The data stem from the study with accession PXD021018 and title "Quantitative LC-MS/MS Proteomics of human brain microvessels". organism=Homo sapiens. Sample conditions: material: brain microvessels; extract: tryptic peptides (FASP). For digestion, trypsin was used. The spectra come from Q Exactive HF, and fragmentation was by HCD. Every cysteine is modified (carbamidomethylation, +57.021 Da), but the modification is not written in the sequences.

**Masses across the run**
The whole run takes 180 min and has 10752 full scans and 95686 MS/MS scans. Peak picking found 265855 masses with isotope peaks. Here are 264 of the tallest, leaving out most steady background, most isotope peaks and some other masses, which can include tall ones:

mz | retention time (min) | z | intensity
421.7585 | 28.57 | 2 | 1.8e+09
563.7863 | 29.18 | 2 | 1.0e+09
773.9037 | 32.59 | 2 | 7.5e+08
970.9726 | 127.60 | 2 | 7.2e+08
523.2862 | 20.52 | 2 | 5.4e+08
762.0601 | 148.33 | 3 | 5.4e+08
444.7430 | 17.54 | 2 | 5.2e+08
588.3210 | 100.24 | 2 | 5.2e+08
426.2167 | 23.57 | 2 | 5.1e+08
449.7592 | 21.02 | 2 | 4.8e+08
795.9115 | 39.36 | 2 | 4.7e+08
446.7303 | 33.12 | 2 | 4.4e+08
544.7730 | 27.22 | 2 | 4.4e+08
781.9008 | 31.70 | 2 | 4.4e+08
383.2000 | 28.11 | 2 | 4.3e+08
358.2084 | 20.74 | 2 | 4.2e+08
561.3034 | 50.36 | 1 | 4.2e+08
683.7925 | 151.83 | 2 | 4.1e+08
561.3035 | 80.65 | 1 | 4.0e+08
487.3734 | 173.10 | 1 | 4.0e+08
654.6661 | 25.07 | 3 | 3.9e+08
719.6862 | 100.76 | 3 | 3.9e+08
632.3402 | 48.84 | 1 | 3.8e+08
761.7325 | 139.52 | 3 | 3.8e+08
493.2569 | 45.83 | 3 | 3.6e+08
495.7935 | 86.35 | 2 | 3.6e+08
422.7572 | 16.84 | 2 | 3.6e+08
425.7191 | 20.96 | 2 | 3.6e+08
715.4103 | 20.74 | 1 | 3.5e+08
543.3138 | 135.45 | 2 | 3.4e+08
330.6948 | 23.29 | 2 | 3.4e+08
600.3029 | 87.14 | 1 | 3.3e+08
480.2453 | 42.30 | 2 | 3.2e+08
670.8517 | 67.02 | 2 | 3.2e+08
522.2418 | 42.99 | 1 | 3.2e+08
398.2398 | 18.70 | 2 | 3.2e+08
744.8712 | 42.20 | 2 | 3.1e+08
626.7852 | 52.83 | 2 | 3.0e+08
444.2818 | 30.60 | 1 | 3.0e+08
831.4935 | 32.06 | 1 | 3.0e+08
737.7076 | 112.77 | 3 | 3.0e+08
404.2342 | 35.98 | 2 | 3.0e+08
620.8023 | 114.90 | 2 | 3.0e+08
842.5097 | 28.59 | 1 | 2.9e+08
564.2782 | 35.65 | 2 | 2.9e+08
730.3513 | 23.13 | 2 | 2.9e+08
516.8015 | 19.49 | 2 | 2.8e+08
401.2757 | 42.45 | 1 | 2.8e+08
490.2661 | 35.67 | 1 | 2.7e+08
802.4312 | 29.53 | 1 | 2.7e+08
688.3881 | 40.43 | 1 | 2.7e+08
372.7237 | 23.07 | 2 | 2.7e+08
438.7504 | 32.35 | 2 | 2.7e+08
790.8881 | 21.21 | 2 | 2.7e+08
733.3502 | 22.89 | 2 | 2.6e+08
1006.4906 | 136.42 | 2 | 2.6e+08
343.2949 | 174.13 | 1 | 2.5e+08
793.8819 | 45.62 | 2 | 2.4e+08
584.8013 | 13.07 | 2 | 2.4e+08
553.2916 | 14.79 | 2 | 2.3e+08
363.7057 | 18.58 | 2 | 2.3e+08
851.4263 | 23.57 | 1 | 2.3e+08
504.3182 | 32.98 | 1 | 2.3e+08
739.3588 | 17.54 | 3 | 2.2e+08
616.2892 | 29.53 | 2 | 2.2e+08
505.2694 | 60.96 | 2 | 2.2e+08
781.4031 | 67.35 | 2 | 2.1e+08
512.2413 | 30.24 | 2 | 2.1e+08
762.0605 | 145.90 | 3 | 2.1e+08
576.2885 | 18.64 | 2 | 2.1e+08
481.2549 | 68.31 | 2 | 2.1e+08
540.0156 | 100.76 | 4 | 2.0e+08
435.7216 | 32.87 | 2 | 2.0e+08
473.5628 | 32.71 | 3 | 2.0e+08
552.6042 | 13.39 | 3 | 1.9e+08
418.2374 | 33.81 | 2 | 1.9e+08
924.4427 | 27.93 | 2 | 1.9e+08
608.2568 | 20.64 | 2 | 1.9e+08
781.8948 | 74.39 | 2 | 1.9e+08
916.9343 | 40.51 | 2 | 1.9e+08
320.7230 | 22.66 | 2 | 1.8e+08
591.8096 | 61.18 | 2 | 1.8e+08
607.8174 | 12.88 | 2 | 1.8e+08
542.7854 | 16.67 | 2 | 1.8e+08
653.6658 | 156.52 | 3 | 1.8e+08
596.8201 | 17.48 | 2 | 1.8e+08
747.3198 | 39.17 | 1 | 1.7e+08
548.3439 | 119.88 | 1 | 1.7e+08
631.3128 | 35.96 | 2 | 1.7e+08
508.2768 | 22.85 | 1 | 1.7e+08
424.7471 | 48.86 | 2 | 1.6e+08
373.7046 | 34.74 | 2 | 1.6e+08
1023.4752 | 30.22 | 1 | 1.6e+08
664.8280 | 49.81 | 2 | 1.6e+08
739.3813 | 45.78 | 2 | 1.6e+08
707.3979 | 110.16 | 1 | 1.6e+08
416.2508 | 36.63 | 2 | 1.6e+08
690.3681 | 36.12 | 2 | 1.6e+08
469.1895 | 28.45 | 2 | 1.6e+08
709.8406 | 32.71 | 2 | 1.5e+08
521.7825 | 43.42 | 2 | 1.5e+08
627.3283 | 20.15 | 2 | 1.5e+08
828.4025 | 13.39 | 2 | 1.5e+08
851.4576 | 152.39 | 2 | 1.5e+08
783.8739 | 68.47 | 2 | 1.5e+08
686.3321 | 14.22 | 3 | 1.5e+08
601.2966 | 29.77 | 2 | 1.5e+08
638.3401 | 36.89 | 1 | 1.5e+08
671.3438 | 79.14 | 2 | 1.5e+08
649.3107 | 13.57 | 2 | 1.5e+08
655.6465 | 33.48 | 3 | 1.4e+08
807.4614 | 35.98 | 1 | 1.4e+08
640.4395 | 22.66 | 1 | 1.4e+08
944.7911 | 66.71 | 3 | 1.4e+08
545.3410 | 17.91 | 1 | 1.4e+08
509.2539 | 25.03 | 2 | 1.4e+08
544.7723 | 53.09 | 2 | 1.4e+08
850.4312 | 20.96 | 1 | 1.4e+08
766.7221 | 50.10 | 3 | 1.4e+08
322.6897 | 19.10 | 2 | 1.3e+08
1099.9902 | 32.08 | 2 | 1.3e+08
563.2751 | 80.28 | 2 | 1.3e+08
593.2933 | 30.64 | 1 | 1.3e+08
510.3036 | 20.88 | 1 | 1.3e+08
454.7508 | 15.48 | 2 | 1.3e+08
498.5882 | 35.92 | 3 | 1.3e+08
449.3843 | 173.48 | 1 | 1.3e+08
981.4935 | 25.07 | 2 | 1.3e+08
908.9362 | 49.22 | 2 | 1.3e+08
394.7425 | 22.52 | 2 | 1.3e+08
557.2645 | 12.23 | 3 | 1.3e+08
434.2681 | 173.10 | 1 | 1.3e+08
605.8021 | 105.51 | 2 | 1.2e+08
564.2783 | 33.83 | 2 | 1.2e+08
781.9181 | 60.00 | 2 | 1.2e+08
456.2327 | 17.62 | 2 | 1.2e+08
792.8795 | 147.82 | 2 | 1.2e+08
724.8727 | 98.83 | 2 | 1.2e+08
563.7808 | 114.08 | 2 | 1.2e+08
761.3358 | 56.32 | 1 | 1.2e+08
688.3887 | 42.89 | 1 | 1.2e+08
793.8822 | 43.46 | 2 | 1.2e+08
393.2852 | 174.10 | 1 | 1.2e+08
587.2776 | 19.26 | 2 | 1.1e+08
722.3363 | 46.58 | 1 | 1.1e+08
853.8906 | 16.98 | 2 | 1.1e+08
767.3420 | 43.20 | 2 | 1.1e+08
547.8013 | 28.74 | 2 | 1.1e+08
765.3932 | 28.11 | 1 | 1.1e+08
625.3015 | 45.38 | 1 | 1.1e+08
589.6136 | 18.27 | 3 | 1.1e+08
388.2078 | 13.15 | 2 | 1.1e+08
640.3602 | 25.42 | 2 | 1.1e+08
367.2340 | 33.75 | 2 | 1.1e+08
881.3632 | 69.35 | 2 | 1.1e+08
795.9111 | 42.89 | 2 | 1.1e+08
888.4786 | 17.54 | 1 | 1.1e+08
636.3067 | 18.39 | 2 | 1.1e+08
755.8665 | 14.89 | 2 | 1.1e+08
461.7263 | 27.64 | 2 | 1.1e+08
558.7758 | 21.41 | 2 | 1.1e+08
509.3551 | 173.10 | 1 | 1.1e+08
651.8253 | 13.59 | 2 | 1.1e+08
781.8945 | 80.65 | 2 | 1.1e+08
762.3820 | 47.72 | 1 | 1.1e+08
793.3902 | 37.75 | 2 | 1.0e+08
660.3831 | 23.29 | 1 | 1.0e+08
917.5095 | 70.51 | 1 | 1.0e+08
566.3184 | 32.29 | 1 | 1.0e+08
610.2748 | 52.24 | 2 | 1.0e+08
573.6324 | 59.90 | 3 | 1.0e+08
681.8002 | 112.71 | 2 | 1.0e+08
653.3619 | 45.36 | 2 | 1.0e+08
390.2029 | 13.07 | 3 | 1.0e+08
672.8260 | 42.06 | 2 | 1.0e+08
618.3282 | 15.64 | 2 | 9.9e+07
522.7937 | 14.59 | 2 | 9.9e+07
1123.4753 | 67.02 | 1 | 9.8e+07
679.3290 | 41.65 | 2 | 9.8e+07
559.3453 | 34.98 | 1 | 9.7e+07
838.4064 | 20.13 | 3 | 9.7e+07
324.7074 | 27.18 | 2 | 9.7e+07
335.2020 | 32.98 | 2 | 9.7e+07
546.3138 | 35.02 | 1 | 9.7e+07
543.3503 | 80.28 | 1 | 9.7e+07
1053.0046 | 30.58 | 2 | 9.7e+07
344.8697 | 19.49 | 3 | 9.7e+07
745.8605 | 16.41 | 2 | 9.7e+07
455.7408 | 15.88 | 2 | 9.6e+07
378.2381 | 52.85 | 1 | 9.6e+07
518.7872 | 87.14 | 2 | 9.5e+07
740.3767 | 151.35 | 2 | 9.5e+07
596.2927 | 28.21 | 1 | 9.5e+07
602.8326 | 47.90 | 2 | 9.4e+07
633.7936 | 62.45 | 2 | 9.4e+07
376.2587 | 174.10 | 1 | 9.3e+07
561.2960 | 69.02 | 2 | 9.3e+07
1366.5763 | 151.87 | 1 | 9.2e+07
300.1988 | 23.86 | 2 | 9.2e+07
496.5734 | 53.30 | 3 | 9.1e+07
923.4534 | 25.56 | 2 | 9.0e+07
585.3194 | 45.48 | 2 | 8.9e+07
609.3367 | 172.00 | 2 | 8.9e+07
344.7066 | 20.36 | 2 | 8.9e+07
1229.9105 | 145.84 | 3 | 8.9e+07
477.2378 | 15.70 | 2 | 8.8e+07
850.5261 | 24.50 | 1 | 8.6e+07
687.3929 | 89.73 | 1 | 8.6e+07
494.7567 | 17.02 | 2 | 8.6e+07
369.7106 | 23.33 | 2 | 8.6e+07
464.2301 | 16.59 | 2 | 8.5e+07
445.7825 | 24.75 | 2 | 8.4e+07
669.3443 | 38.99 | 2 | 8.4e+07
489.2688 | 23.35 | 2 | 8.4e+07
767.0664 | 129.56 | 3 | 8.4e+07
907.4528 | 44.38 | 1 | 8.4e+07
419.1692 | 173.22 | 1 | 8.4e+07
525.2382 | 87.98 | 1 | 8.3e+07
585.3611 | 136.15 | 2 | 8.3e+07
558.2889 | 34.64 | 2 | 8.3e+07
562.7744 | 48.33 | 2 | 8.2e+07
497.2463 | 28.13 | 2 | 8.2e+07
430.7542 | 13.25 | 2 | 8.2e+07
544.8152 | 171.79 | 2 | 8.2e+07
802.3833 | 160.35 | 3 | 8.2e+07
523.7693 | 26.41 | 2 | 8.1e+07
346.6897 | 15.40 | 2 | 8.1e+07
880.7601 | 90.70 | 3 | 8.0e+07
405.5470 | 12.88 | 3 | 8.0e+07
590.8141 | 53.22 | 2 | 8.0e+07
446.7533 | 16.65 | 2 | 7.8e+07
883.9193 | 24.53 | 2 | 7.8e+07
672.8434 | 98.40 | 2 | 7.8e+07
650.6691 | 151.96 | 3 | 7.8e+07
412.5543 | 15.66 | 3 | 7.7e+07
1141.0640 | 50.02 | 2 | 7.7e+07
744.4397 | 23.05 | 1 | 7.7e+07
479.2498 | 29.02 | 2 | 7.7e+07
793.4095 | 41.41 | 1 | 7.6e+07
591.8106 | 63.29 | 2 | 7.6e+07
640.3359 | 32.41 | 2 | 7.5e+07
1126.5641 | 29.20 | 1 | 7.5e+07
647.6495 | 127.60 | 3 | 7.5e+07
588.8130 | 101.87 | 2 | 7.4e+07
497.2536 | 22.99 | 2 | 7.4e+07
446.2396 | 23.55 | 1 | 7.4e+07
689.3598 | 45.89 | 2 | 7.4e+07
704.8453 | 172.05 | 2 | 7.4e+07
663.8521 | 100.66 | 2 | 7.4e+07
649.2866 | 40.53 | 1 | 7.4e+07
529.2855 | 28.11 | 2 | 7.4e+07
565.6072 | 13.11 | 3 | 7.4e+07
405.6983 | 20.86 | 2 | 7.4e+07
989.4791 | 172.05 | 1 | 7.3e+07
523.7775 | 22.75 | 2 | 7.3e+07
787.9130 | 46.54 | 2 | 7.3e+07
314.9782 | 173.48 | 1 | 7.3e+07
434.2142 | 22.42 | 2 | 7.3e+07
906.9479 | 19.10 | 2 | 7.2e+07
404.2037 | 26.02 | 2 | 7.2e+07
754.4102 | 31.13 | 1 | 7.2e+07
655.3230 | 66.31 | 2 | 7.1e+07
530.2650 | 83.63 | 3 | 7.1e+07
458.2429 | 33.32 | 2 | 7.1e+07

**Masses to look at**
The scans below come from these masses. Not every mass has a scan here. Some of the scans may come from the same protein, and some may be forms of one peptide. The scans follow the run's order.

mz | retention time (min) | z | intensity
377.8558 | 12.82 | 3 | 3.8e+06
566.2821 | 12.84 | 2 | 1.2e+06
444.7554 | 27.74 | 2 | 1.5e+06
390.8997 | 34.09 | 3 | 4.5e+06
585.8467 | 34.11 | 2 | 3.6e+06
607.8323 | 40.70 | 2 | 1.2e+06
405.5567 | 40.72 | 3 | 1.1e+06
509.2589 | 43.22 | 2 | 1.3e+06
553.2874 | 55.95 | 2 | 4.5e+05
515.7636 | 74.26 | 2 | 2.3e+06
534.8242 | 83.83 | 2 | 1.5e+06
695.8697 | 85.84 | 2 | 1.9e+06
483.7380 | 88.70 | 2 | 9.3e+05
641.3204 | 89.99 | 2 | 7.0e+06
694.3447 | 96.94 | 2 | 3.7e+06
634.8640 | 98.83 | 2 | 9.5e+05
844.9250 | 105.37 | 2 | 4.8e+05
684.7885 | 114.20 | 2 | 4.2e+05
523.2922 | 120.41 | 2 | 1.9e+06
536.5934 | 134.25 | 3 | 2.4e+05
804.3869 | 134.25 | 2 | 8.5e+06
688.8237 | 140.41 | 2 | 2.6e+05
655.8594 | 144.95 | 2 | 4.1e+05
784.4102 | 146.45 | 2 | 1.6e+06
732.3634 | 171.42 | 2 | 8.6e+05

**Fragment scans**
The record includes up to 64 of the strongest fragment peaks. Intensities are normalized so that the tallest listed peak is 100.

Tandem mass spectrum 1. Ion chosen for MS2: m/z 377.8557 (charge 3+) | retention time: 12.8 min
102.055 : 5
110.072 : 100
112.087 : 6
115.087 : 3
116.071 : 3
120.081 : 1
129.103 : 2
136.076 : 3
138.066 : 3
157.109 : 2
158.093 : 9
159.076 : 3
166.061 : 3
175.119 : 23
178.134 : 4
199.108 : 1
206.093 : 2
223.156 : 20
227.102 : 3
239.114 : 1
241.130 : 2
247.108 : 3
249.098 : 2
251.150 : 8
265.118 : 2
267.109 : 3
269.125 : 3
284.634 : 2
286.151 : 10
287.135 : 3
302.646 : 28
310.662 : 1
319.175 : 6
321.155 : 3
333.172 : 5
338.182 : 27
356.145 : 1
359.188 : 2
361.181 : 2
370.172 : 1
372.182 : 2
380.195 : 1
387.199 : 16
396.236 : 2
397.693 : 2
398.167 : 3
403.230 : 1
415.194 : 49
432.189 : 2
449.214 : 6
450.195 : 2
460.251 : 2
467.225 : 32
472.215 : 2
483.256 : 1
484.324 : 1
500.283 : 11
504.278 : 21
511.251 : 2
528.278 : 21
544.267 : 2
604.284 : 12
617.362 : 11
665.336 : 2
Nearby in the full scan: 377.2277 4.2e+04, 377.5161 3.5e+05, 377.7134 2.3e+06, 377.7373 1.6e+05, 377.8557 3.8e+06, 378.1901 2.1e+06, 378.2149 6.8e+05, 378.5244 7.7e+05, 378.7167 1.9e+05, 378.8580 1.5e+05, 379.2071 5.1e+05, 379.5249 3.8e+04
Proposed sequence: REEIHEYR - 99%
Explained peaks: 102.055 imm E; 110.072 imm H; 112.087 imm R-NH3; 136.076 imm Y; 157.109 y1-H2O; 158.093 y1-NH3; 175.119 y1; 223.156 internal IH-CO; 239.114 internal HE-CO; 249.098 internal HE-H2O; 251.150 internal IH; 267.109 internal HE; 269.125 b2-NH3; 286.151 b2; 302.646 y4^2+; 321.155 y2-NH3; 333.172 b5^2+; 338.182 y2; 359.188 y5^2+; 372.182 precursor-NH3^3+; 380.195 internal EIH; 387.199 a3; 397.693 b6^2+; 398.167 b3-NH3; 415.194 b3; 449.214 y3-H2O; 450.195 y3-NH3; 467.225 y3; 500.283 a4; 511.251 b4-NH3; 528.278 b4; 604.284 y4; 665.336 b5

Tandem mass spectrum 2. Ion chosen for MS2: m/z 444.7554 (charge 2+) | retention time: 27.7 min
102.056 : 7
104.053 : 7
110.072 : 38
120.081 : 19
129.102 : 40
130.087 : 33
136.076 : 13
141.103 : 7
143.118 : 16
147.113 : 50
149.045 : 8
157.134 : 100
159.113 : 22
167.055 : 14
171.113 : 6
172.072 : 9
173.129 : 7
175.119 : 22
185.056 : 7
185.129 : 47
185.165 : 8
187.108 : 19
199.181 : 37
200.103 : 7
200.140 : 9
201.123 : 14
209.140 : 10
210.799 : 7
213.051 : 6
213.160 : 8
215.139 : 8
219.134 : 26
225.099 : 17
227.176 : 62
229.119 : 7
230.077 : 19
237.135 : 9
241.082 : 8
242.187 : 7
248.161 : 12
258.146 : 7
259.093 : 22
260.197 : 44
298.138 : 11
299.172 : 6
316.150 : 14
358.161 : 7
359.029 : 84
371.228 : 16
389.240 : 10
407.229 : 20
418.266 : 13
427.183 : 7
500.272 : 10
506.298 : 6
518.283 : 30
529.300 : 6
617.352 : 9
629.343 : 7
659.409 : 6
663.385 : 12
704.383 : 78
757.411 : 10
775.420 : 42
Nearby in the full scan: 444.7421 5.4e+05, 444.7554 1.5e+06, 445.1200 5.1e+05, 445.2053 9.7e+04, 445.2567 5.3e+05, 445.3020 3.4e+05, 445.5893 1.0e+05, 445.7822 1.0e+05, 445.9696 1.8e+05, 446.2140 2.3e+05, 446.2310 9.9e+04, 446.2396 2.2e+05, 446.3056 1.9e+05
Proposed sequence: LASVEELK - 99%
Explained peaks: 102.056 imm E; 129.102 y1-H2O; 130.087 y1-NH3; 147.113 y1; 157.134 a2; 185.129 b2; 242.187 y2-H2O; 258.146 internal ASV; 260.197 y2; 298.138 internal SVE-H2O; 316.150 internal SVE; 358.161 internal VEE; 371.228 b4; 389.240 y3; 500.272 b5; 518.283 y4; 617.352 y5; 704.383 y6; 757.411 y7-H2O; 775.420 y7

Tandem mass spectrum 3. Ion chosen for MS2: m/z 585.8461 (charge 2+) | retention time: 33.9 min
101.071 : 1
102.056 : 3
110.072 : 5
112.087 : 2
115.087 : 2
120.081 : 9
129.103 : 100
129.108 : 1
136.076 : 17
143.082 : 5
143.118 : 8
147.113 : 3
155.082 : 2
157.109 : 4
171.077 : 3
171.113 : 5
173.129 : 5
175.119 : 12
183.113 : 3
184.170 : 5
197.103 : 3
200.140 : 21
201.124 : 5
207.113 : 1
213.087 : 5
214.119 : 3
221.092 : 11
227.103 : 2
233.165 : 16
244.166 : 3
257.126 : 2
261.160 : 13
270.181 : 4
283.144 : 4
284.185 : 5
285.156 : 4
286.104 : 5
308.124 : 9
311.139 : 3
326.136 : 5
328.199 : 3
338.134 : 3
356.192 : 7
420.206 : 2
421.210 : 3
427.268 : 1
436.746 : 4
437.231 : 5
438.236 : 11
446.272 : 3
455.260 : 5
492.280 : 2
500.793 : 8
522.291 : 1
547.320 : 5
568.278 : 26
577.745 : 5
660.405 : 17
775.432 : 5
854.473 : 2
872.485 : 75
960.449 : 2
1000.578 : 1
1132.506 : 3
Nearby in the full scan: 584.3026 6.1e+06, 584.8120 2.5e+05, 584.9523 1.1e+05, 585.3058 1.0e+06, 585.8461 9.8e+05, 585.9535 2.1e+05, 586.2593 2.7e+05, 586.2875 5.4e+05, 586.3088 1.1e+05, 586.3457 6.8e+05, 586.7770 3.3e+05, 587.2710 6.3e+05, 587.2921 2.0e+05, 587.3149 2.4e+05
Proposed sequence: VAKPDLTSALR - 99%
Explained peaks: 112.087 imm R-NH3; 143.118 a2; 157.109 y1-H2O; 171.113 b2; 175.119 y1; 436.746 y8^2+; 446.272 y4; 492.280 y9-NH3^2+; 500.793 y9^2+; 547.320 y5; 660.405 y6; 775.432 y7; 854.473 y8-H2O; 872.485 y8; 1000.578 y9

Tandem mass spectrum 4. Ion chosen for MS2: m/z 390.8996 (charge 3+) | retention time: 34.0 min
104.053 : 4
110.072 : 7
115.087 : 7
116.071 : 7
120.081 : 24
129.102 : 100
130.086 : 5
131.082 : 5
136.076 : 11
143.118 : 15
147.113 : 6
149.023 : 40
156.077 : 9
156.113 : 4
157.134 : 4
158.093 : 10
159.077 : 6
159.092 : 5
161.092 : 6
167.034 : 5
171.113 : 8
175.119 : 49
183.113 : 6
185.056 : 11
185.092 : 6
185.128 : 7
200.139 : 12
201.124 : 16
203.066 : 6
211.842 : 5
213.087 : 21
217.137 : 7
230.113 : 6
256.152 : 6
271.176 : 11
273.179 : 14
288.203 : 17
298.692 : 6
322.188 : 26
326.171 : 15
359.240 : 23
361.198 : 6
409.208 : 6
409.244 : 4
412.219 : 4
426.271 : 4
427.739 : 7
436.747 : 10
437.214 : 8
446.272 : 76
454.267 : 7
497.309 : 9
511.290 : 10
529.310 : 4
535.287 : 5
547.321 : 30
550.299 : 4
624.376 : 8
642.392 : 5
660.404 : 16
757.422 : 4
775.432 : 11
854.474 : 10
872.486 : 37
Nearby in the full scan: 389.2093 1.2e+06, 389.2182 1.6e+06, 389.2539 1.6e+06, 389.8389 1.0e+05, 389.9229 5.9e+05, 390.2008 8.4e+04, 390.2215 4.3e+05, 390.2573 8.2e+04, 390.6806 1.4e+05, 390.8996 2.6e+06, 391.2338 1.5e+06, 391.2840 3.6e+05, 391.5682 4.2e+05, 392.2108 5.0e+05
The same neutral mass as scan 3, in a different charge state and at about the same time. The peaks in common include that scan's b2, y1, y4, y5, y6, y7, y8 and y8^2+.
Proposed sequence: VAKPDLTSALR - 99%
Explained peaks: 131.082 internal SA-CO; 143.118 a2; 157.134 internal AL-CO; 158.093 y1-NH3; 159.077 internal SA; 171.113 b2; 175.119 y1; 185.092 internal PD-CO; 185.128 internal AL; 200.139 internal AK; 213.087 internal PD; 271.176 y2-NH3; 288.203 y2; 326.171 internal PDL; 359.240 y3; 412.219 internal AKPD; 427.739 y8-H2O^2+; 436.747 y8^2+; 446.272 y4; 454.267 internal KPDL; 511.290 b5; 529.310 y5-H2O; 547.321 y5; 624.376 b6; 642.392 y6-H2O; 660.404 y6; 757.422 y7-H2O; 775.432 y7; 854.474 y8-H2O; 872.486 y8

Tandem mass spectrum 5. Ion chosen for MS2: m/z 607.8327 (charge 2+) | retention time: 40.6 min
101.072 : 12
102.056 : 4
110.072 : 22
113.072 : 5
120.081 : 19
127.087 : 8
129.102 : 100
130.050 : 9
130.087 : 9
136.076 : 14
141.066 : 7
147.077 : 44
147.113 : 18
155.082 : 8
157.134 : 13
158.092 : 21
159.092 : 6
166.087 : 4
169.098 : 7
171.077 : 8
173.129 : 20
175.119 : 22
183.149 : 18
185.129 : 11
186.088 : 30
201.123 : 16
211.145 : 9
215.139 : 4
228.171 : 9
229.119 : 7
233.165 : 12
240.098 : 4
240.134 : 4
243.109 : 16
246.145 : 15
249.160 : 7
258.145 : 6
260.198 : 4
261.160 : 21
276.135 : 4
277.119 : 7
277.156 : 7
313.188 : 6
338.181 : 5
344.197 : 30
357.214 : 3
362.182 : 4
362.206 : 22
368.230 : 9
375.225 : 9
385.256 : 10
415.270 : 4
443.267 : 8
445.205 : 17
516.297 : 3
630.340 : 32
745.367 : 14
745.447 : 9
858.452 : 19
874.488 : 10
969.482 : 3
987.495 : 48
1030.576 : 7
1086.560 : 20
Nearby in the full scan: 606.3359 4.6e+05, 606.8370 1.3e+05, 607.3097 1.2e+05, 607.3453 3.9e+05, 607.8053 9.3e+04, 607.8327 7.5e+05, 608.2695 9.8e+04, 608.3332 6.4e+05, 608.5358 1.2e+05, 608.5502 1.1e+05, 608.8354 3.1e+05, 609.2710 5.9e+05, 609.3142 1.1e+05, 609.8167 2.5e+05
Proposed sequence: KVELDNMPLR - 99%
Explained peaks: 102.056 imm E; 158.092 y1-NH3; 175.119 y1; 211.145 b2-NH3; 228.171 b2; 357.214 b3; 368.230 y3-NH3; 385.256 y3; 516.297 y4; 630.340 y5; 745.367 y6; 858.452 y7; 969.482 y8-H2O; 987.495 y8; 1086.560 y9

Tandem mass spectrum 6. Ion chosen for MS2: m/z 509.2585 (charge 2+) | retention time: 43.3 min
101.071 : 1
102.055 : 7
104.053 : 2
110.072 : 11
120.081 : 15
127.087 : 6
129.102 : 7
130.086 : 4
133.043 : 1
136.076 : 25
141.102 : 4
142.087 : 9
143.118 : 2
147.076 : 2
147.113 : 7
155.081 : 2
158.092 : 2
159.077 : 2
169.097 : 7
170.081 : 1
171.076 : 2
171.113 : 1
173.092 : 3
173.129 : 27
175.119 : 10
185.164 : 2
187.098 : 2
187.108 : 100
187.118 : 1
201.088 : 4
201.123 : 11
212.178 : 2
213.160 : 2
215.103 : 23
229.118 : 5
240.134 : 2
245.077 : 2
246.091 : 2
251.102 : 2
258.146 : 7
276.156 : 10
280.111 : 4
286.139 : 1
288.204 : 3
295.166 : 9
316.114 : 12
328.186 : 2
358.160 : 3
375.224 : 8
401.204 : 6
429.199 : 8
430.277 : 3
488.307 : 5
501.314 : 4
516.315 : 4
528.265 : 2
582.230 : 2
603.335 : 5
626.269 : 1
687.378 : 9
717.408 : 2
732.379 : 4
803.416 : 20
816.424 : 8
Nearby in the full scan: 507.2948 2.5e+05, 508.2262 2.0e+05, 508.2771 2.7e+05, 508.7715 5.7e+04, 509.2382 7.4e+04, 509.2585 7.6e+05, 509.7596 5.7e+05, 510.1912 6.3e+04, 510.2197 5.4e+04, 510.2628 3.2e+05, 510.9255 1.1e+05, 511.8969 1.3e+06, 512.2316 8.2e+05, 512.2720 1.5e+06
Proposed sequence: DVAEDLVEK - 99%
Explained peaks: 102.055 imm E; 129.102 y1-H2O; 130.086 y1-NH3; 143.118 internal VA-CO; 147.113 y1; 171.113 internal VA; 173.092 internal AE-CO; 185.164 internal LV-CO; 187.108 a2; 201.088 internal AE; 201.123 internal DL-CO; 213.160 internal LV; 215.103 b2; 229.118 internal DL; 245.077 internal ED; 258.146 a3; 276.156 y2; 286.139 b3; 316.114 internal AED; 328.186 internal DLV; 358.160 internal EDL; 375.224 y3; 429.199 internal AEDL; 488.307 y4; 603.335 y5; 732.379 y6; 803.416 y7

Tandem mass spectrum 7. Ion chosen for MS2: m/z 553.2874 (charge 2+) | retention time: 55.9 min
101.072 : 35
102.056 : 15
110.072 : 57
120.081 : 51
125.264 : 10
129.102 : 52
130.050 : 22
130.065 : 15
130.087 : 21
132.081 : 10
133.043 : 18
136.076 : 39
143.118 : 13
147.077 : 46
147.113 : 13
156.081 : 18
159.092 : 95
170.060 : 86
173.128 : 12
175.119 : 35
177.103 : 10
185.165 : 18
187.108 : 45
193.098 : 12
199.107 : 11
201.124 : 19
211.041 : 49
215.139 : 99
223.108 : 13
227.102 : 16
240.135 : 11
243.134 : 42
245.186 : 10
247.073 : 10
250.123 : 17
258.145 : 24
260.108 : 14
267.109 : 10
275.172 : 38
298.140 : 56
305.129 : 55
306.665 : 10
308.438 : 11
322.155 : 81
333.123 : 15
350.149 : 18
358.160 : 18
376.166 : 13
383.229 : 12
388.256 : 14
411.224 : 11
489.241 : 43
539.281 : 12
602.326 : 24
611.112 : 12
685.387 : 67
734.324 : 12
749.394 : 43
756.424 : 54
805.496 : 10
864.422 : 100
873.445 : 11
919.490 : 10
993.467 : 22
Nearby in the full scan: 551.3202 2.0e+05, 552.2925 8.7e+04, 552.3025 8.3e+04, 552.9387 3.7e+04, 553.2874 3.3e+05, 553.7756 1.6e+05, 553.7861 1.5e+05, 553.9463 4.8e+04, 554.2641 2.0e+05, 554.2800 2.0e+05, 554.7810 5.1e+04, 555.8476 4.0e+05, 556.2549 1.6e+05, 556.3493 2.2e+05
Proposed sequence: WYAPEALQK - 99%
Explained peaks: 101.072 imm Q; 102.056 imm E; 129.102 y1-H2O; 130.087 y1-NH3; 136.076 imm Y; 147.113 y1; 159.092 imm W; 258.145 y2-NH3; 275.172 y2; 298.140 internal APE; 322.155 a2; 350.149 b2; 388.256 y3; 411.224 internal PEAL; 539.281 internal PEALQ; 685.387 y6; 756.424 y7; 919.490 y8

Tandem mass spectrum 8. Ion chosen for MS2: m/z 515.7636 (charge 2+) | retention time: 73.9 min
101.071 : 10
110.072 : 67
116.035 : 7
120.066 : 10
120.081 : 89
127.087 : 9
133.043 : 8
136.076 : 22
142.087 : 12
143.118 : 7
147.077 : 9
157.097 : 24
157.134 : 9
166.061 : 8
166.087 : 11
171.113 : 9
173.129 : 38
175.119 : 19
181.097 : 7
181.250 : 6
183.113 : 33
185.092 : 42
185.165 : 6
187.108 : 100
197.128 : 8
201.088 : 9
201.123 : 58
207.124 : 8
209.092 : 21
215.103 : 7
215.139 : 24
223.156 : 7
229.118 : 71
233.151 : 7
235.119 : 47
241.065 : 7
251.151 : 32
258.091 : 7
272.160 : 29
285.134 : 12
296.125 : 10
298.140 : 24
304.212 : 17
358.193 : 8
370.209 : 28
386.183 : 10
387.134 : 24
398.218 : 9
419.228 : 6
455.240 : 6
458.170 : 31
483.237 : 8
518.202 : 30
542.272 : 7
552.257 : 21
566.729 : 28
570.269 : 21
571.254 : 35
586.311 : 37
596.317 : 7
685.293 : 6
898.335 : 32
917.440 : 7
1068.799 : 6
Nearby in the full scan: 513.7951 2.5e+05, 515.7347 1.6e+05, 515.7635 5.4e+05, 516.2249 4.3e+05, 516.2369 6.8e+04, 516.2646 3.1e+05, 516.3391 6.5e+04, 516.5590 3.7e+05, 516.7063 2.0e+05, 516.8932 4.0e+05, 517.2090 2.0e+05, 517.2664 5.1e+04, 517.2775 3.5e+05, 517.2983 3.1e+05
Proposed sequence: LDSPTFHLT - 99%
Explained peaks: 110.072 imm H; 120.066 y1; 120.081 imm F; 201.123 a2; 215.139 y2-H2O; 229.118 b2; 233.151 y2; 298.140 b3-H2O; 358.193 y6^2+; 370.209 y3; 386.183 internal TFH; 398.218 internal FHL; 483.237 internal PTFH; 596.317 internal PTFHL; 917.440 y8

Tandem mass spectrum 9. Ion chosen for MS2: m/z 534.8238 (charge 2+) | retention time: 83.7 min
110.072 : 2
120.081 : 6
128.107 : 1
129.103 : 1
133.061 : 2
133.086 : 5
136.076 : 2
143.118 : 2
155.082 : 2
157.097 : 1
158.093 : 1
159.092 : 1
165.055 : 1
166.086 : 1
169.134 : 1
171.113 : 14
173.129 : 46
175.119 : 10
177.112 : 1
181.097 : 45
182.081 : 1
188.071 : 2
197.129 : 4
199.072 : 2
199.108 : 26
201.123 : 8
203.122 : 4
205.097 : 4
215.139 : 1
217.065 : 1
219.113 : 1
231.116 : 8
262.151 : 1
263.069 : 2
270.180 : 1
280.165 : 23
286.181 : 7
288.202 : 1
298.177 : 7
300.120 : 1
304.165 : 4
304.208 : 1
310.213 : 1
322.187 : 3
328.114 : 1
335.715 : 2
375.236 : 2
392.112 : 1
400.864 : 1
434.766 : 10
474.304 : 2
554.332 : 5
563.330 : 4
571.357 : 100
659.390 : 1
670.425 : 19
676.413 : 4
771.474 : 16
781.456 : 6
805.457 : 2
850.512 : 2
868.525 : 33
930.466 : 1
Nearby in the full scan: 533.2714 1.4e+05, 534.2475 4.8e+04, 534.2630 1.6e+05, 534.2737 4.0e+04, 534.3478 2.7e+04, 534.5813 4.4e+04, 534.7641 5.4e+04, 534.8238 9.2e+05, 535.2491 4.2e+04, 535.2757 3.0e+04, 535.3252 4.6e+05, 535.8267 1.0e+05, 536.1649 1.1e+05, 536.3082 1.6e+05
Proposed sequence: SLPTVPVLSR - 99%
Explained peaks: 158.093 y1-NH3; 169.134 internal VP-CO; 171.113 internal PT-CO; 173.129 a2; 175.119 y1; 181.097 internal PT-H2O; 197.129 internal VP; 199.108 internal PT; 201.123 b2; 262.151 y2; 270.180 a3; 280.165 b3-H2O; 286.181 y5^2+; 298.177 b3; 310.213 internal PVL; 335.715 y6^2+; 375.236 y3; 434.766 y8^2+; 474.304 y4; 554.332 y5-NH3; 571.357 y5; 670.425 y6; 771.474 y7; 850.512 y8-H2O; 868.525 y8

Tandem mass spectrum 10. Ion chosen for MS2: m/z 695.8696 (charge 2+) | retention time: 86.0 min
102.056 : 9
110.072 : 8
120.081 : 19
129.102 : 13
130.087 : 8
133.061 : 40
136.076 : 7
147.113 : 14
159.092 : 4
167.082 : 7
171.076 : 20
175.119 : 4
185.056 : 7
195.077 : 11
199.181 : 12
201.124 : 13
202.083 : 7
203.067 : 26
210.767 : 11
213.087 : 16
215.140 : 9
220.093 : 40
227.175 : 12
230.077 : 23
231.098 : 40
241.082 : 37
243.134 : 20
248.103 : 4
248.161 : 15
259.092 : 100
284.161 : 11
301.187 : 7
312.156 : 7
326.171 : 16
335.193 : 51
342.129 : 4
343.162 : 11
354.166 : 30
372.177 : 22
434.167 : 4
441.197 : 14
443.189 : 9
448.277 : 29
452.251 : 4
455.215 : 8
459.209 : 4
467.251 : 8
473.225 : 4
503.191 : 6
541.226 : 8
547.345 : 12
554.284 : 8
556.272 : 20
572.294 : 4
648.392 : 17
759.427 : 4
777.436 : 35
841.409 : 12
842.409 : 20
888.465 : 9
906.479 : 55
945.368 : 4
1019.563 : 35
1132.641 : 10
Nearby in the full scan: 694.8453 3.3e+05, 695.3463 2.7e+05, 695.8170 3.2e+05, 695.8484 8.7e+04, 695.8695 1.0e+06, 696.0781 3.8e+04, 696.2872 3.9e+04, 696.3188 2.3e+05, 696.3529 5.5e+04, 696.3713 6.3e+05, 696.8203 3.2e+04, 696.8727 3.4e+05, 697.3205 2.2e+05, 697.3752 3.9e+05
Proposed sequence: EEILEETVISTK - 99%
Explained peaks: 102.056 a1; 129.102 y1-H2O; 130.087 y1-NH3; 147.113 y1; 199.181 internal IL-CO; 201.124 internal TV; 215.140 internal EI-CO; 227.175 internal IL; 231.098 a2; 241.082 b2-H2O; 243.134 internal EI; 248.161 y2; 259.092 b2; 335.193 y3; 354.166 b3-H2O; 372.177 b3; 448.277 y4; 459.209 internal EETV; 467.251 b4-H2O; 473.225 internal LEET; 547.345 y5; 648.392 y6; 759.427 y7-H2O; 777.436 y7; 888.465 y8-H2O; 906.479 y8; 1019.563 y9; 1132.641 y10

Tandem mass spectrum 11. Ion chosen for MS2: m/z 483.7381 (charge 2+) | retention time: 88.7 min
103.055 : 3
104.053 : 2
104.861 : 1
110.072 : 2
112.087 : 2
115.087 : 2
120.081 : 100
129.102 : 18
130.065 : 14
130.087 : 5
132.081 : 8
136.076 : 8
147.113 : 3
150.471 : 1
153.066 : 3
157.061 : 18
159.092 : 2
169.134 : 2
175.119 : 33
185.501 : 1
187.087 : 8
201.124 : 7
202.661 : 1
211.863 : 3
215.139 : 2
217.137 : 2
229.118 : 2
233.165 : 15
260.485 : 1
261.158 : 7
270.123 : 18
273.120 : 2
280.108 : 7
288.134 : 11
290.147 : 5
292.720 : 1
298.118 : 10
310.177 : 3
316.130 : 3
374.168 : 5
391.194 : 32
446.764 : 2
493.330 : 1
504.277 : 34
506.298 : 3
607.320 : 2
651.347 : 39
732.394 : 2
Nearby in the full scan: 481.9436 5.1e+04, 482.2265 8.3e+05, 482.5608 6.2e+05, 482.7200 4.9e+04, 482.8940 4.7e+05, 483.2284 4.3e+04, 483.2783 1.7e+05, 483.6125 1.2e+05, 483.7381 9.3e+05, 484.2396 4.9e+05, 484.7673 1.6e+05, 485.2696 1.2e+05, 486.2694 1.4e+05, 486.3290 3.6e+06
Proposed sequence: EWFLTDR - 99%
Explained peaks: 112.087 imm R-NH3; 120.081 imm F; 159.092 imm W; 175.119 y1; 215.139 internal LT; 233.165 internal FL-CO; 261.158 internal FL; 273.120 y2-NH3; 288.134 a2; 290.147 y2; 298.118 b2-H2O; 316.130 b2; 374.168 y3-NH3; 391.194 y3; 504.277 y4; 651.347 y5

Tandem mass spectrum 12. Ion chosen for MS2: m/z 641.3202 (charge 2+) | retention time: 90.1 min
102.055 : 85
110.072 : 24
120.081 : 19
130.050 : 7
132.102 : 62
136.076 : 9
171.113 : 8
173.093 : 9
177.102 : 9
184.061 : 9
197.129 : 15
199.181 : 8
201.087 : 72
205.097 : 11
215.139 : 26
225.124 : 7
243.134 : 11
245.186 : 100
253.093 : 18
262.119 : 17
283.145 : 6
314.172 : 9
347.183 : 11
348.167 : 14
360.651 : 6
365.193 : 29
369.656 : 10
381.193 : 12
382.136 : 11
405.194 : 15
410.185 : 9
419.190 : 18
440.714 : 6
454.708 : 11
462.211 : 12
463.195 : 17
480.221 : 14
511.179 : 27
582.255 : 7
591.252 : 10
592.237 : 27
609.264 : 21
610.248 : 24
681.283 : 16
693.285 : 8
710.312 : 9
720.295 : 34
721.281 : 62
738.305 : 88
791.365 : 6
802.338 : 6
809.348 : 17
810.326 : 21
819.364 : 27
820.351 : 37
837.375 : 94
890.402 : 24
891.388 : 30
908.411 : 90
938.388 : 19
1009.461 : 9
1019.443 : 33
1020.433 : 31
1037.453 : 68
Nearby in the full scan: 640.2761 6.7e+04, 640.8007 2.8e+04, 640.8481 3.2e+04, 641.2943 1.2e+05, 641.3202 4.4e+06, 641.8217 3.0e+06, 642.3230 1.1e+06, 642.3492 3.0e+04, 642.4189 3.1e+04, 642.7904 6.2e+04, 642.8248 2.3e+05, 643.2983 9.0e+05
Proposed sequence: QVHDEEVAELL - 99%
Explained peaks: 102.055 imm E; 110.072 imm H; 132.102 y1; 171.113 internal VA; 173.093 internal AE-CO; 201.087 internal AE; 215.139 internal EL-CO; 225.124 internal EL-H2O; 243.134 internal EL; 245.186 y2; 253.093 internal HD; 314.172 internal AEL; 347.183 b3-H2O; 348.167 b3-NH3; 360.651 b6-H2O^2+; 365.193 b3; 369.656 b6^2+; 382.136 internal HDE; 410.185 b7-H2O^2+; 419.190 b7^2+; 454.708 b8^2+; 462.211 b4-H2O; 463.195 b4-NH3; 480.221 b4; 511.179 internal HDEE; 591.252 b5-H2O; 592.237 b5-NH3; 609.264 b5; 710.312 a6; 720.295 b6-H2O; 721.281 b6-NH3; 738.305 b6; 819.364 b7-H2O; 820.351 b7-NH3; 837.375 b7; 890.402 b8-H2O; 891.388 b8-NH3; 908.411 b8; 1009.461 a9; 1019.443 b9-H2O; 1020.433 b9-NH3; 1037.453 b9

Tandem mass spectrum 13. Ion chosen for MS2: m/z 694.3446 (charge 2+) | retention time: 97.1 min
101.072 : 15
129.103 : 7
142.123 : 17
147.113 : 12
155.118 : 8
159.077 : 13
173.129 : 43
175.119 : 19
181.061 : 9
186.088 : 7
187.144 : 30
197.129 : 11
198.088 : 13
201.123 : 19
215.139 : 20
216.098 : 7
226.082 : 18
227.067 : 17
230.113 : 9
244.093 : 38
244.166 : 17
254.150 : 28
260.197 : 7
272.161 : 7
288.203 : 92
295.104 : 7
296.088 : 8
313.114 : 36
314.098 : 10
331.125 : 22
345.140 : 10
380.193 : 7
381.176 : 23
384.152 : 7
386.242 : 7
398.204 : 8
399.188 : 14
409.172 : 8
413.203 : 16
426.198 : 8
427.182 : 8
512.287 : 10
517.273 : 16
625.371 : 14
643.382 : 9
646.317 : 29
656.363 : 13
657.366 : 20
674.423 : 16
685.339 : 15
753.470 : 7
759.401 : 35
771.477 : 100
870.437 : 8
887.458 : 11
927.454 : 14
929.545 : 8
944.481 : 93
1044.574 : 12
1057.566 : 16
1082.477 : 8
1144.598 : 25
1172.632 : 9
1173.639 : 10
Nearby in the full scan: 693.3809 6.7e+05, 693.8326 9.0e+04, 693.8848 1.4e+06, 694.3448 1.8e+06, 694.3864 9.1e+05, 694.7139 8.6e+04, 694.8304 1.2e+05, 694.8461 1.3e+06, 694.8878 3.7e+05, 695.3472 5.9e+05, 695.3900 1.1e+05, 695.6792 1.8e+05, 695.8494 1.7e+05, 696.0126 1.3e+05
Proposed sequence: QDSIGQLENDLR - 99%
Explained peaks: 101.072 a1; 173.129 internal SI-CO; 175.119 y1; 186.088 internal GQ; 201.123 internal SI; 216.098 a2; 226.082 b2-H2O; 227.067 b2-NH3; 244.093 b2; 288.203 y2; 313.114 b3-H2O; 314.098 b3-NH3; 331.125 b3; 426.198 b4-H2O; 427.182 b4-NH3; 517.273 y4; 646.317 y5; 685.339 precursor-H2O^2+; 759.401 y6; 870.437 y7-NH3; 887.458 y7; 927.454 y8-NH3; 944.481 y8; 1057.566 y9; 1082.477 b10-H2O; 1144.598 y10

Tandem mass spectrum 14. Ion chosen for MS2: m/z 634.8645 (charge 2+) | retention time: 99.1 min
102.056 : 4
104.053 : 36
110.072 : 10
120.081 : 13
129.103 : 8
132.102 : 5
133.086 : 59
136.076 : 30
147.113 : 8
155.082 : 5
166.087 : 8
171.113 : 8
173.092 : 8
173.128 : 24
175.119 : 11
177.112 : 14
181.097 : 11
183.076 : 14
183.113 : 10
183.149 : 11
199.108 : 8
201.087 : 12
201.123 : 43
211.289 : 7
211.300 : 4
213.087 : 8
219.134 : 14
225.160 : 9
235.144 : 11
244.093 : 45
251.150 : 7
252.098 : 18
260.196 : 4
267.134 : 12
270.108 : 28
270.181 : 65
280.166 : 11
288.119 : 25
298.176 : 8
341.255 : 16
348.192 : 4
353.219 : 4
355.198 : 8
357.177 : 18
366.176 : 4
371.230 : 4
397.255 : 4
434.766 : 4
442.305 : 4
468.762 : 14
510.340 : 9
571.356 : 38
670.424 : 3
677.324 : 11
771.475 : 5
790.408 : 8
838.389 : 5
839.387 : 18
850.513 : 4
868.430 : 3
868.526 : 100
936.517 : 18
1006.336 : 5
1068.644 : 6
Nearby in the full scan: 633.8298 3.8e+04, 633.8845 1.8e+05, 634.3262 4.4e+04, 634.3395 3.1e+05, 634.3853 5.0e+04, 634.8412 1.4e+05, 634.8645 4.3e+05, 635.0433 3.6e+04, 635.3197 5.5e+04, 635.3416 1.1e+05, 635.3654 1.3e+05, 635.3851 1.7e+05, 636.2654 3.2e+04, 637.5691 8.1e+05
Compared with scan 9, this peptide measures about 200.08 Da heavier. The peaks in common include that scan's y1, y5, y6, y7, y8 and y8^2+.
Proposed sequence: EASLPTVPVLSR - 99%
Explained peaks: 102.056 a1; 173.092 a2; 175.119 y1; 183.076 b2-H2O; 201.087 b2; 270.108 b3-H2O; 280.166 internal SLP-H2O; 288.119 b3; 298.176 internal SLP; 434.766 y8^2+; 571.356 y5; 670.424 y6; 771.475 y7; 850.513 y8-H2O; 868.526 y8; 1068.644 y10

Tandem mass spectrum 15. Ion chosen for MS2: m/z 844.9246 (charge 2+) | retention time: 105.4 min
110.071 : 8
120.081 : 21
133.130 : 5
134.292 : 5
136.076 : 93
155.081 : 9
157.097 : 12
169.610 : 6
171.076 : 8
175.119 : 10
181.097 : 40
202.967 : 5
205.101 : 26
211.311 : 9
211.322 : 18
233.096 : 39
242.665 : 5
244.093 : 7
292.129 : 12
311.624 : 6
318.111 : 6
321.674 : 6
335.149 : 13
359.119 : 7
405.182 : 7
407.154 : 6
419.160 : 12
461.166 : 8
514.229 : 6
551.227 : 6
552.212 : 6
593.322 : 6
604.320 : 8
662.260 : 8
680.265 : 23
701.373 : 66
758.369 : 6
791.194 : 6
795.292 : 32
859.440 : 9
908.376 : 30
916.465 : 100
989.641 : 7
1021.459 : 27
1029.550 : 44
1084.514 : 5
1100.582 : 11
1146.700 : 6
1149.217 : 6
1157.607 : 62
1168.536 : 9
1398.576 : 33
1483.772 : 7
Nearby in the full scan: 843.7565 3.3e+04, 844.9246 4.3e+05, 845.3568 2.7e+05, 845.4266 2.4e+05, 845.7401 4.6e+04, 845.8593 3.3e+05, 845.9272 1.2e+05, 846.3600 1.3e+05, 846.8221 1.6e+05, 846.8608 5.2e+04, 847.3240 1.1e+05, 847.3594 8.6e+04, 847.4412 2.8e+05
Proposed sequence: TMEGIGAIGGTPPAFNR - 99%
Explained peaks: 120.081 imm F; 175.119 y1; 205.101 a2; 233.096 b2; 318.111 internal MEG; 419.160 b4; 514.229 b5-H2O; 604.320 y5; 701.373 y6; 859.440 y8; 916.465 y9; 1029.550 y10; 1100.582 y11; 1157.607 y12

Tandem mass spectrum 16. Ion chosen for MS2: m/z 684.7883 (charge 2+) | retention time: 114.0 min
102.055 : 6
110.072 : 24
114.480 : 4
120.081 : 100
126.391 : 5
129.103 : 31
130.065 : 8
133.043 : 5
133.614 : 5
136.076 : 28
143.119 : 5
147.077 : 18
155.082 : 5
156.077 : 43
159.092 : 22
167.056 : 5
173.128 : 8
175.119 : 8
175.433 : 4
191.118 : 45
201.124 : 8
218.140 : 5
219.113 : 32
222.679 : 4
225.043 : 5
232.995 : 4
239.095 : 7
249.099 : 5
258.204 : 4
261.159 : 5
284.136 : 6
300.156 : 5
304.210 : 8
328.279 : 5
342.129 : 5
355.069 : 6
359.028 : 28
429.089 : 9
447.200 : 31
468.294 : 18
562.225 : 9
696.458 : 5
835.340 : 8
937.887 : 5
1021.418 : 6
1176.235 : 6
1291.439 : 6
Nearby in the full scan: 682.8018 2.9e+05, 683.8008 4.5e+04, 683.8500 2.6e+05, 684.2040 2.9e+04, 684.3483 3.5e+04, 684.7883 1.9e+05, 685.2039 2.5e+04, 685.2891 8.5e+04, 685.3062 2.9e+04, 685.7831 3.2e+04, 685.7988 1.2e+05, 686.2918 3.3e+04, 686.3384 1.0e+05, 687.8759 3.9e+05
Proposed sequence: FAEWCLDYGAH - 99%
Explained peaks: 102.055 imm E; 110.072 imm H; 120.081 imm F; 133.043 imm C(cam); 136.076 imm Y; 156.077 y1; 159.092 imm W; 191.118 a2; 219.113 b2; 284.136 y3; 447.200 y4; 562.225 y5; 835.340 y7; 1021.418 y8

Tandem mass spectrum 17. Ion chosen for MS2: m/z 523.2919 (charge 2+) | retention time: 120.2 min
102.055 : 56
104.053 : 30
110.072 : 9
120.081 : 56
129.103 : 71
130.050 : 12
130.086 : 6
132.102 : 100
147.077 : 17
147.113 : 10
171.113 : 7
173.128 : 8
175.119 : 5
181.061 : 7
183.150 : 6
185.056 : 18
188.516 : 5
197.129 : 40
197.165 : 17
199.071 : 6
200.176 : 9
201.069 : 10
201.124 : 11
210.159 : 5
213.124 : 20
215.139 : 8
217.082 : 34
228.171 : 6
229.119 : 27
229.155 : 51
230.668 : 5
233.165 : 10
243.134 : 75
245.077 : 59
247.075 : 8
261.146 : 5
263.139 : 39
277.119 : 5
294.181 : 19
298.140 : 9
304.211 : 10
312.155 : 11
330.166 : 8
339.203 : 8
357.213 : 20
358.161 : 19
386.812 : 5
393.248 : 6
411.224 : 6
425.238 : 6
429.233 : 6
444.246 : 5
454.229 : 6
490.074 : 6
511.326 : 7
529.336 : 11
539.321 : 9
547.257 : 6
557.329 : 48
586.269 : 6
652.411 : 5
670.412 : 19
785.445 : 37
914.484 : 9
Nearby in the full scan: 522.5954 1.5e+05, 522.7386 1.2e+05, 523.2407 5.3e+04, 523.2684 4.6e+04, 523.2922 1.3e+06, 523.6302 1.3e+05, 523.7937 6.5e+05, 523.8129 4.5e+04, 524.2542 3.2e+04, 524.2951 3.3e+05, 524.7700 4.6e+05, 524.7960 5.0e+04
Proposed sequence: KVESLLDEL - 99%
Explained peaks: 102.055 imm E; 132.102 y1; 200.176 a2; 210.159 b2-H2O; 228.171 b2; 243.134 y2-H2O; 261.146 y2; 312.155 internal ESL-H2O; 330.166 internal ESL; 339.203 b3-H2O; 357.213 b3; 358.161 y3-H2O; 429.233 internal VESL; 444.246 b4; 529.336 a5; 539.321 b5-H2O; 557.329 b5; 652.411 b6-H2O; 670.412 b6; 785.445 b7; 914.484 b8

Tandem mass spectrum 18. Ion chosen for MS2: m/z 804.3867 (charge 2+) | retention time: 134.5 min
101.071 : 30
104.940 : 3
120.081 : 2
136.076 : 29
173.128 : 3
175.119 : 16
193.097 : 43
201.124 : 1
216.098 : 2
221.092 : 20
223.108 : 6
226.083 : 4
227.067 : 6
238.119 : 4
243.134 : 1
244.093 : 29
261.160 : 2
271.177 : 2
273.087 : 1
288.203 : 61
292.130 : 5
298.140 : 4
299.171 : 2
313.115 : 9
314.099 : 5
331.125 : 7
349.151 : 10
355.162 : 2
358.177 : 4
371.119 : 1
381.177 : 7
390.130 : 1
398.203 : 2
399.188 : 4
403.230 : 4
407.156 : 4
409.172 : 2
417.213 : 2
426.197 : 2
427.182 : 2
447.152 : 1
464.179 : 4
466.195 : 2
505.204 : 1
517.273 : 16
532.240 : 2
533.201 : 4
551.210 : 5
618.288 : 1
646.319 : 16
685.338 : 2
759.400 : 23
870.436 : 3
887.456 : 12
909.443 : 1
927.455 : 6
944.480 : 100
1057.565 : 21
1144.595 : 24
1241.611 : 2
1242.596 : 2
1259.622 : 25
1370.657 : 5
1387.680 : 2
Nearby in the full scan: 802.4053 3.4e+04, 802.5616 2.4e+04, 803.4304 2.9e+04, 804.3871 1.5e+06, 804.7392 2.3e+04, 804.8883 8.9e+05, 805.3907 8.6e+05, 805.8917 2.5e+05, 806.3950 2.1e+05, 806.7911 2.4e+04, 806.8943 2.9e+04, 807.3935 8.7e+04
Against scan 13, this peptide measures about 220.08 Da heavier. Shared peaks include scan 13's y2, y4, y5, y6, y7, y8, y9 and y10. Shifted by that mass: that scan's b2 to 464.179 (b4 here), b3 to 551.210 (b5 here).
Proposed sequence: GYQDSIGQLENDLR - 99%
Explained peaks: 101.071 imm Q; 136.076 imm Y; 173.128 internal SI-CO; 175.119 y1; 193.097 a2; 201.124 internal SI; 216.098 internal QD-CO; 221.092 b2; 243.134 internal LE; 244.093 internal QD; 271.177 y2-NH3; 288.203 y2; 292.130 internal YQ; 299.171 internal IGQ; 313.115 internal QDS-H2O; 331.125 internal QDS; 349.151 b3; 403.230 y3; 407.156 internal YQD; 447.152 b4-NH3; 464.179 b4; 517.273 y4; 533.201 b5-H2O; 551.210 b5; 646.319 y5; 685.338 y12-H2O^2+; 759.400 y6; 870.436 y7-NH3; 887.456 y7; 927.455 y8-NH3; 944.480 y8; 1057.565 y9; 1144.595 y10; 1241.611 y11-H2O; 1242.596 y11-NH3; 1259.622 y11; 1370.657 y12-NH3; 1387.680 y12

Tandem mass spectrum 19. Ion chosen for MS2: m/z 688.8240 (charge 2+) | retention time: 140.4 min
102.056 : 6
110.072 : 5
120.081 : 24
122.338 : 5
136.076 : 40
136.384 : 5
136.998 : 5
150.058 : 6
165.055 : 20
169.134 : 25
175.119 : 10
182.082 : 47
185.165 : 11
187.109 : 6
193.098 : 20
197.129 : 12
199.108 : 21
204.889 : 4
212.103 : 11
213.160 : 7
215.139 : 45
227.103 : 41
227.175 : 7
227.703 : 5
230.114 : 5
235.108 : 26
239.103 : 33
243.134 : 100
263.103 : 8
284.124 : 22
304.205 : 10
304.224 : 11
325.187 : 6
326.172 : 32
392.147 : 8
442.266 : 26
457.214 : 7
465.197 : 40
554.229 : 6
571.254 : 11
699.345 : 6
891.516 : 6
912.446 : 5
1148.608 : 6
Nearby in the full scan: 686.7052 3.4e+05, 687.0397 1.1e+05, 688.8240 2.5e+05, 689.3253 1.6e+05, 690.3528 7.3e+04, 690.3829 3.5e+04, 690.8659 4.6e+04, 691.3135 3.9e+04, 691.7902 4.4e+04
Proposed sequence: LEVPVEMNPEGY - 75%
Explained peaks: 102.056 imm E; 136.076 imm Y; 169.134 internal VP-CO; 182.082 y1; 197.129 internal VP; 199.108 internal PE-CO; 212.103 internal NP; 215.139 a2; 227.103 internal PE; 239.103 y2; 243.134 b2; 284.124 internal PEG; 326.172 internal EVP; 457.214 internal PVEM; 465.197 y4; 571.254 internal PVEMN; 912.446 b8

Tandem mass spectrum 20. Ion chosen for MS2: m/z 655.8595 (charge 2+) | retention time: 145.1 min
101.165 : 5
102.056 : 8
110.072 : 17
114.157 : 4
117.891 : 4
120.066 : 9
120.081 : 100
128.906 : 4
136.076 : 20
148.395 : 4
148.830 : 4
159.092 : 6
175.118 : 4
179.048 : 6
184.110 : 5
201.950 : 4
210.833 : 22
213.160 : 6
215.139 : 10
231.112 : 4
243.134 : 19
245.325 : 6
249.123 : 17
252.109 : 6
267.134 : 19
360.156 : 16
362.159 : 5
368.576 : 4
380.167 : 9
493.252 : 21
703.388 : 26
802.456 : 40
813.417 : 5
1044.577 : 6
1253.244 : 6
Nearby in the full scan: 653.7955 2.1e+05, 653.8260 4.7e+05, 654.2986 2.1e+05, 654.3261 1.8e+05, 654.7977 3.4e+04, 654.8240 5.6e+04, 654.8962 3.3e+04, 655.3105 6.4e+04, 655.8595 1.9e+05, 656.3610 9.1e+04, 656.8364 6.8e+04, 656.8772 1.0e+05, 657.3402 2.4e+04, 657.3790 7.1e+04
Proposed sequence: HNQLPLVIEFT - 99%
Explained peaks: 102.056 y1-H2O; 110.072 imm H; 120.066 y1; 120.081 imm F; 213.160 internal LV; 215.139 internal IE-CO; 243.134 internal IE; 249.123 y2-H2O; 252.109 b2; 267.134 y2; 362.159 b3-H2O; 380.167 b3; 493.252 b4; 703.388 b6; 802.456 b7; 1044.577 b9

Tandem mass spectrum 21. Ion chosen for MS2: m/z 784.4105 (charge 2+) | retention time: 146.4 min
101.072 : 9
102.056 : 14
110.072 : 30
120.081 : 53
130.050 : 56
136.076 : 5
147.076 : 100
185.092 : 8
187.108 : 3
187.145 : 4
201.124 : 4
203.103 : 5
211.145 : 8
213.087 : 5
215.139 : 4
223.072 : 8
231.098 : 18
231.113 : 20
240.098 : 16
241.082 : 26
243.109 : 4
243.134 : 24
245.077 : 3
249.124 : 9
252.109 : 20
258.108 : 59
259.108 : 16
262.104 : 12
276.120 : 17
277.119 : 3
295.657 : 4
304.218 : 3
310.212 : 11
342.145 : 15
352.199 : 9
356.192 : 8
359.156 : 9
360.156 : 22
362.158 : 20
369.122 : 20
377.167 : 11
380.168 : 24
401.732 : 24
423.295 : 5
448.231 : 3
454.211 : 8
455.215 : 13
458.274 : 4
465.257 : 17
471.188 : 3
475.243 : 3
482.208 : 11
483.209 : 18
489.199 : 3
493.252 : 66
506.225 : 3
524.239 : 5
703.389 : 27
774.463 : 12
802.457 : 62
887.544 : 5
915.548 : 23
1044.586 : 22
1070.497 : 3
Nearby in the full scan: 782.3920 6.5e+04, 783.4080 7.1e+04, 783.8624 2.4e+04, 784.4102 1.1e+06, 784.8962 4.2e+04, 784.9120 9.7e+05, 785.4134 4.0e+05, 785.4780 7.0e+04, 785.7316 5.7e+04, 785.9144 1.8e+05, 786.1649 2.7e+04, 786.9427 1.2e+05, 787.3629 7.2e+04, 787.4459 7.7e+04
Compared with scan 20, the neutral mass is about 257.10 Da heavier. Shared peaks include that scan's b2, b3, b4, b6, b7 and b9. Shifted by that mass: that scan's y1 to 377.167 (y3 here), y2 to 524.239 (y4 here).
Proposed sequence: HNQLPLVIEFTEQ - 99%
Explained peaks: 101.072 imm Q; 102.056 imm E; 110.072 imm H; 120.081 imm F; 130.050 y1-NH3; 147.076 y1; 203.103 internal TE-CO; 211.145 internal LP; 213.087 internal TE-H2O; 215.139 internal IE-CO; 231.098 internal TE; 231.113 internal FT-H2O; 243.109 internal NQ; 243.134 internal IE; 249.124 internal FT; 252.109 b2; 258.108 y2-H2O; 259.108 internal EF-H2O; 276.120 y2; 277.119 internal EF; 310.212 internal PLV; 352.199 b6^2+; 356.192 internal NQL; 359.156 y3-H2O; 362.158 b3-H2O; 377.167 y3; 380.168 b3; 401.732 b7^2+; 423.295 internal LPLV; 458.274 b8^2+; 465.257 a4; 475.243 b4-H2O; 493.252 b4; 506.225 y4-H2O; 524.239 y4; 703.389 b6; 774.463 a7; 802.457 b7; 887.544 a8; 915.548 b8; 1044.586 b9

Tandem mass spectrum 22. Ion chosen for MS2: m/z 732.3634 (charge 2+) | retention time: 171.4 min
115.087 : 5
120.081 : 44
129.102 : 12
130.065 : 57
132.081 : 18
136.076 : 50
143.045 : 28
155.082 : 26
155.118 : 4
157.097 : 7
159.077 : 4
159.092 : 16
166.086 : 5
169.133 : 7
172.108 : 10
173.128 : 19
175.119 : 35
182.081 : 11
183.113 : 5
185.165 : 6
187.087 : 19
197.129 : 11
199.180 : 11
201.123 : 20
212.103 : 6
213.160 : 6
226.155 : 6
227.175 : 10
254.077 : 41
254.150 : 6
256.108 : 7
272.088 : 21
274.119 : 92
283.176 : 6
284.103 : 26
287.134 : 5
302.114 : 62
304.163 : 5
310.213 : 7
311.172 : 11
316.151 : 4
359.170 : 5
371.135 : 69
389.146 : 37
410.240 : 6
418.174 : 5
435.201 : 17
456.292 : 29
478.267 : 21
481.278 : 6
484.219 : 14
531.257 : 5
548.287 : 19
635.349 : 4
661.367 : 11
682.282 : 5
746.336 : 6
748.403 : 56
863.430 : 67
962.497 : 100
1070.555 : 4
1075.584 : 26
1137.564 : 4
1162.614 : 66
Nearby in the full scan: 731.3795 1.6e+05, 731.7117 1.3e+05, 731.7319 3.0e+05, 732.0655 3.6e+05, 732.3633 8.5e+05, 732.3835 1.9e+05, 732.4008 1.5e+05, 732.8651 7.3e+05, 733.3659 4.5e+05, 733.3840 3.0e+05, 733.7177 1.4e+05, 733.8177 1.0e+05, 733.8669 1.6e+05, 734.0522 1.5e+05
Proposed sequence: DWSIVDSILMER - 99%
Explained peaks: 159.092 imm W; 173.128 internal SI-CO; 175.119 y1; 183.113 internal SI-H2O; 185.165 internal IV-CO; 199.180 internal IL-CO; 201.123 internal SI; 213.160 internal IV; 227.175 internal IL; 274.119 a2; 284.103 b2-H2O; 287.134 y2-NH3; 302.114 b2; 304.163 y2; 316.151 internal DSI; 371.135 b3-H2O; 389.146 b3; 418.174 y3-NH3; 435.201 y3; 484.219 b4-H2O; 531.257 y4-NH3; 548.287 y4; 661.367 y5; 748.403 y6; 863.430 y7; 962.497 y8; 1075.584 y9; 1162.614 y10

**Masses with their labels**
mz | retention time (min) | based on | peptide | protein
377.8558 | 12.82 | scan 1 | REEIHEYR | INA
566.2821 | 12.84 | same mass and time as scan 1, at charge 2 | REEIHEYR | INA
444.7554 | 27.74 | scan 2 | LASVEELK | PDHA1
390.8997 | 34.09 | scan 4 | VAKPDLTSALR | INA
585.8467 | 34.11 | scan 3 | VAKPDLTSALR | INA
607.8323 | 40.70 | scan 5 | KVELDNMPLR | NONO
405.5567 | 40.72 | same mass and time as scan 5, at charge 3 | KVELDNMPLR | NONO
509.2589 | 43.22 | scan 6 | DVAEDLVEK | GMFB
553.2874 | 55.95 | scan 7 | WYAPEALQK | STIM1
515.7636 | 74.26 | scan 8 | LDSPTFHLT | BCAM
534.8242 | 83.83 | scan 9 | SLPTVPVLSR | BCAM
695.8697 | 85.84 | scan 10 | EEILEETVISTK | INA
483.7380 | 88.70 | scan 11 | EWFLTDR | BCAM
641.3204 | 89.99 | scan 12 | QVHDEEVAELL | INA
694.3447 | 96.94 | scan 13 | QDSIGQLENDLR | INA
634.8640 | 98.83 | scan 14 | EASLPTVPVLSR | BCAM
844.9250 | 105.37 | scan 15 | TMEGIGAIGGTPPAFNR | NONO
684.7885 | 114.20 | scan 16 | FAEWCLDYGAH | LANCL2
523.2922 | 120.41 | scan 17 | KVESLLDEL | INA
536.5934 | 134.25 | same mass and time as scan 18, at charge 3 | GYQDSIGQLENDLR | INA
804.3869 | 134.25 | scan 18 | GYQDSIGQLENDLR | INA
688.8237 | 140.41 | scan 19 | LEVPVEMNPEGY (uncertain) | BCAM, if the peptide is right
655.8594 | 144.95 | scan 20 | HNQLPLVIEFT | P4HB
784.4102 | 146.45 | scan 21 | HNQLPLVIEFTEQ | P4HB
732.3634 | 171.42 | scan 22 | DWSIVDSILMER | RBM25

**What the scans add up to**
- Scans 1, 3, 4, 10, 12, 13, 17 and 18: 7 peptides of Alpha-internexin (INA, Q16352). These scans cover residues 216-224, 229-239, 256-266, 309-316, 353-366 and 471-482 of its 499 residues.
- Scans 5 and 15: 2 peptides of Non-POU domain-containing octamer-binding protein (NONO, Q15233). These scans cover residues 126-135 and 440-456 of its 471 residues.
- Scans 8, 9, 11 and 14: 4 peptides of Basal cell adhesion molecule (BCAM, P50895). These scans cover residues 65-71, 251-259 and 425-436 of its 628 residues. Scan 19 may belong here too.
- Scans 20 and 21: 2 peptides of Protein disulfide-isomerase (P4HB, P07237). These scans cover residues 231-243 of its 508 residues.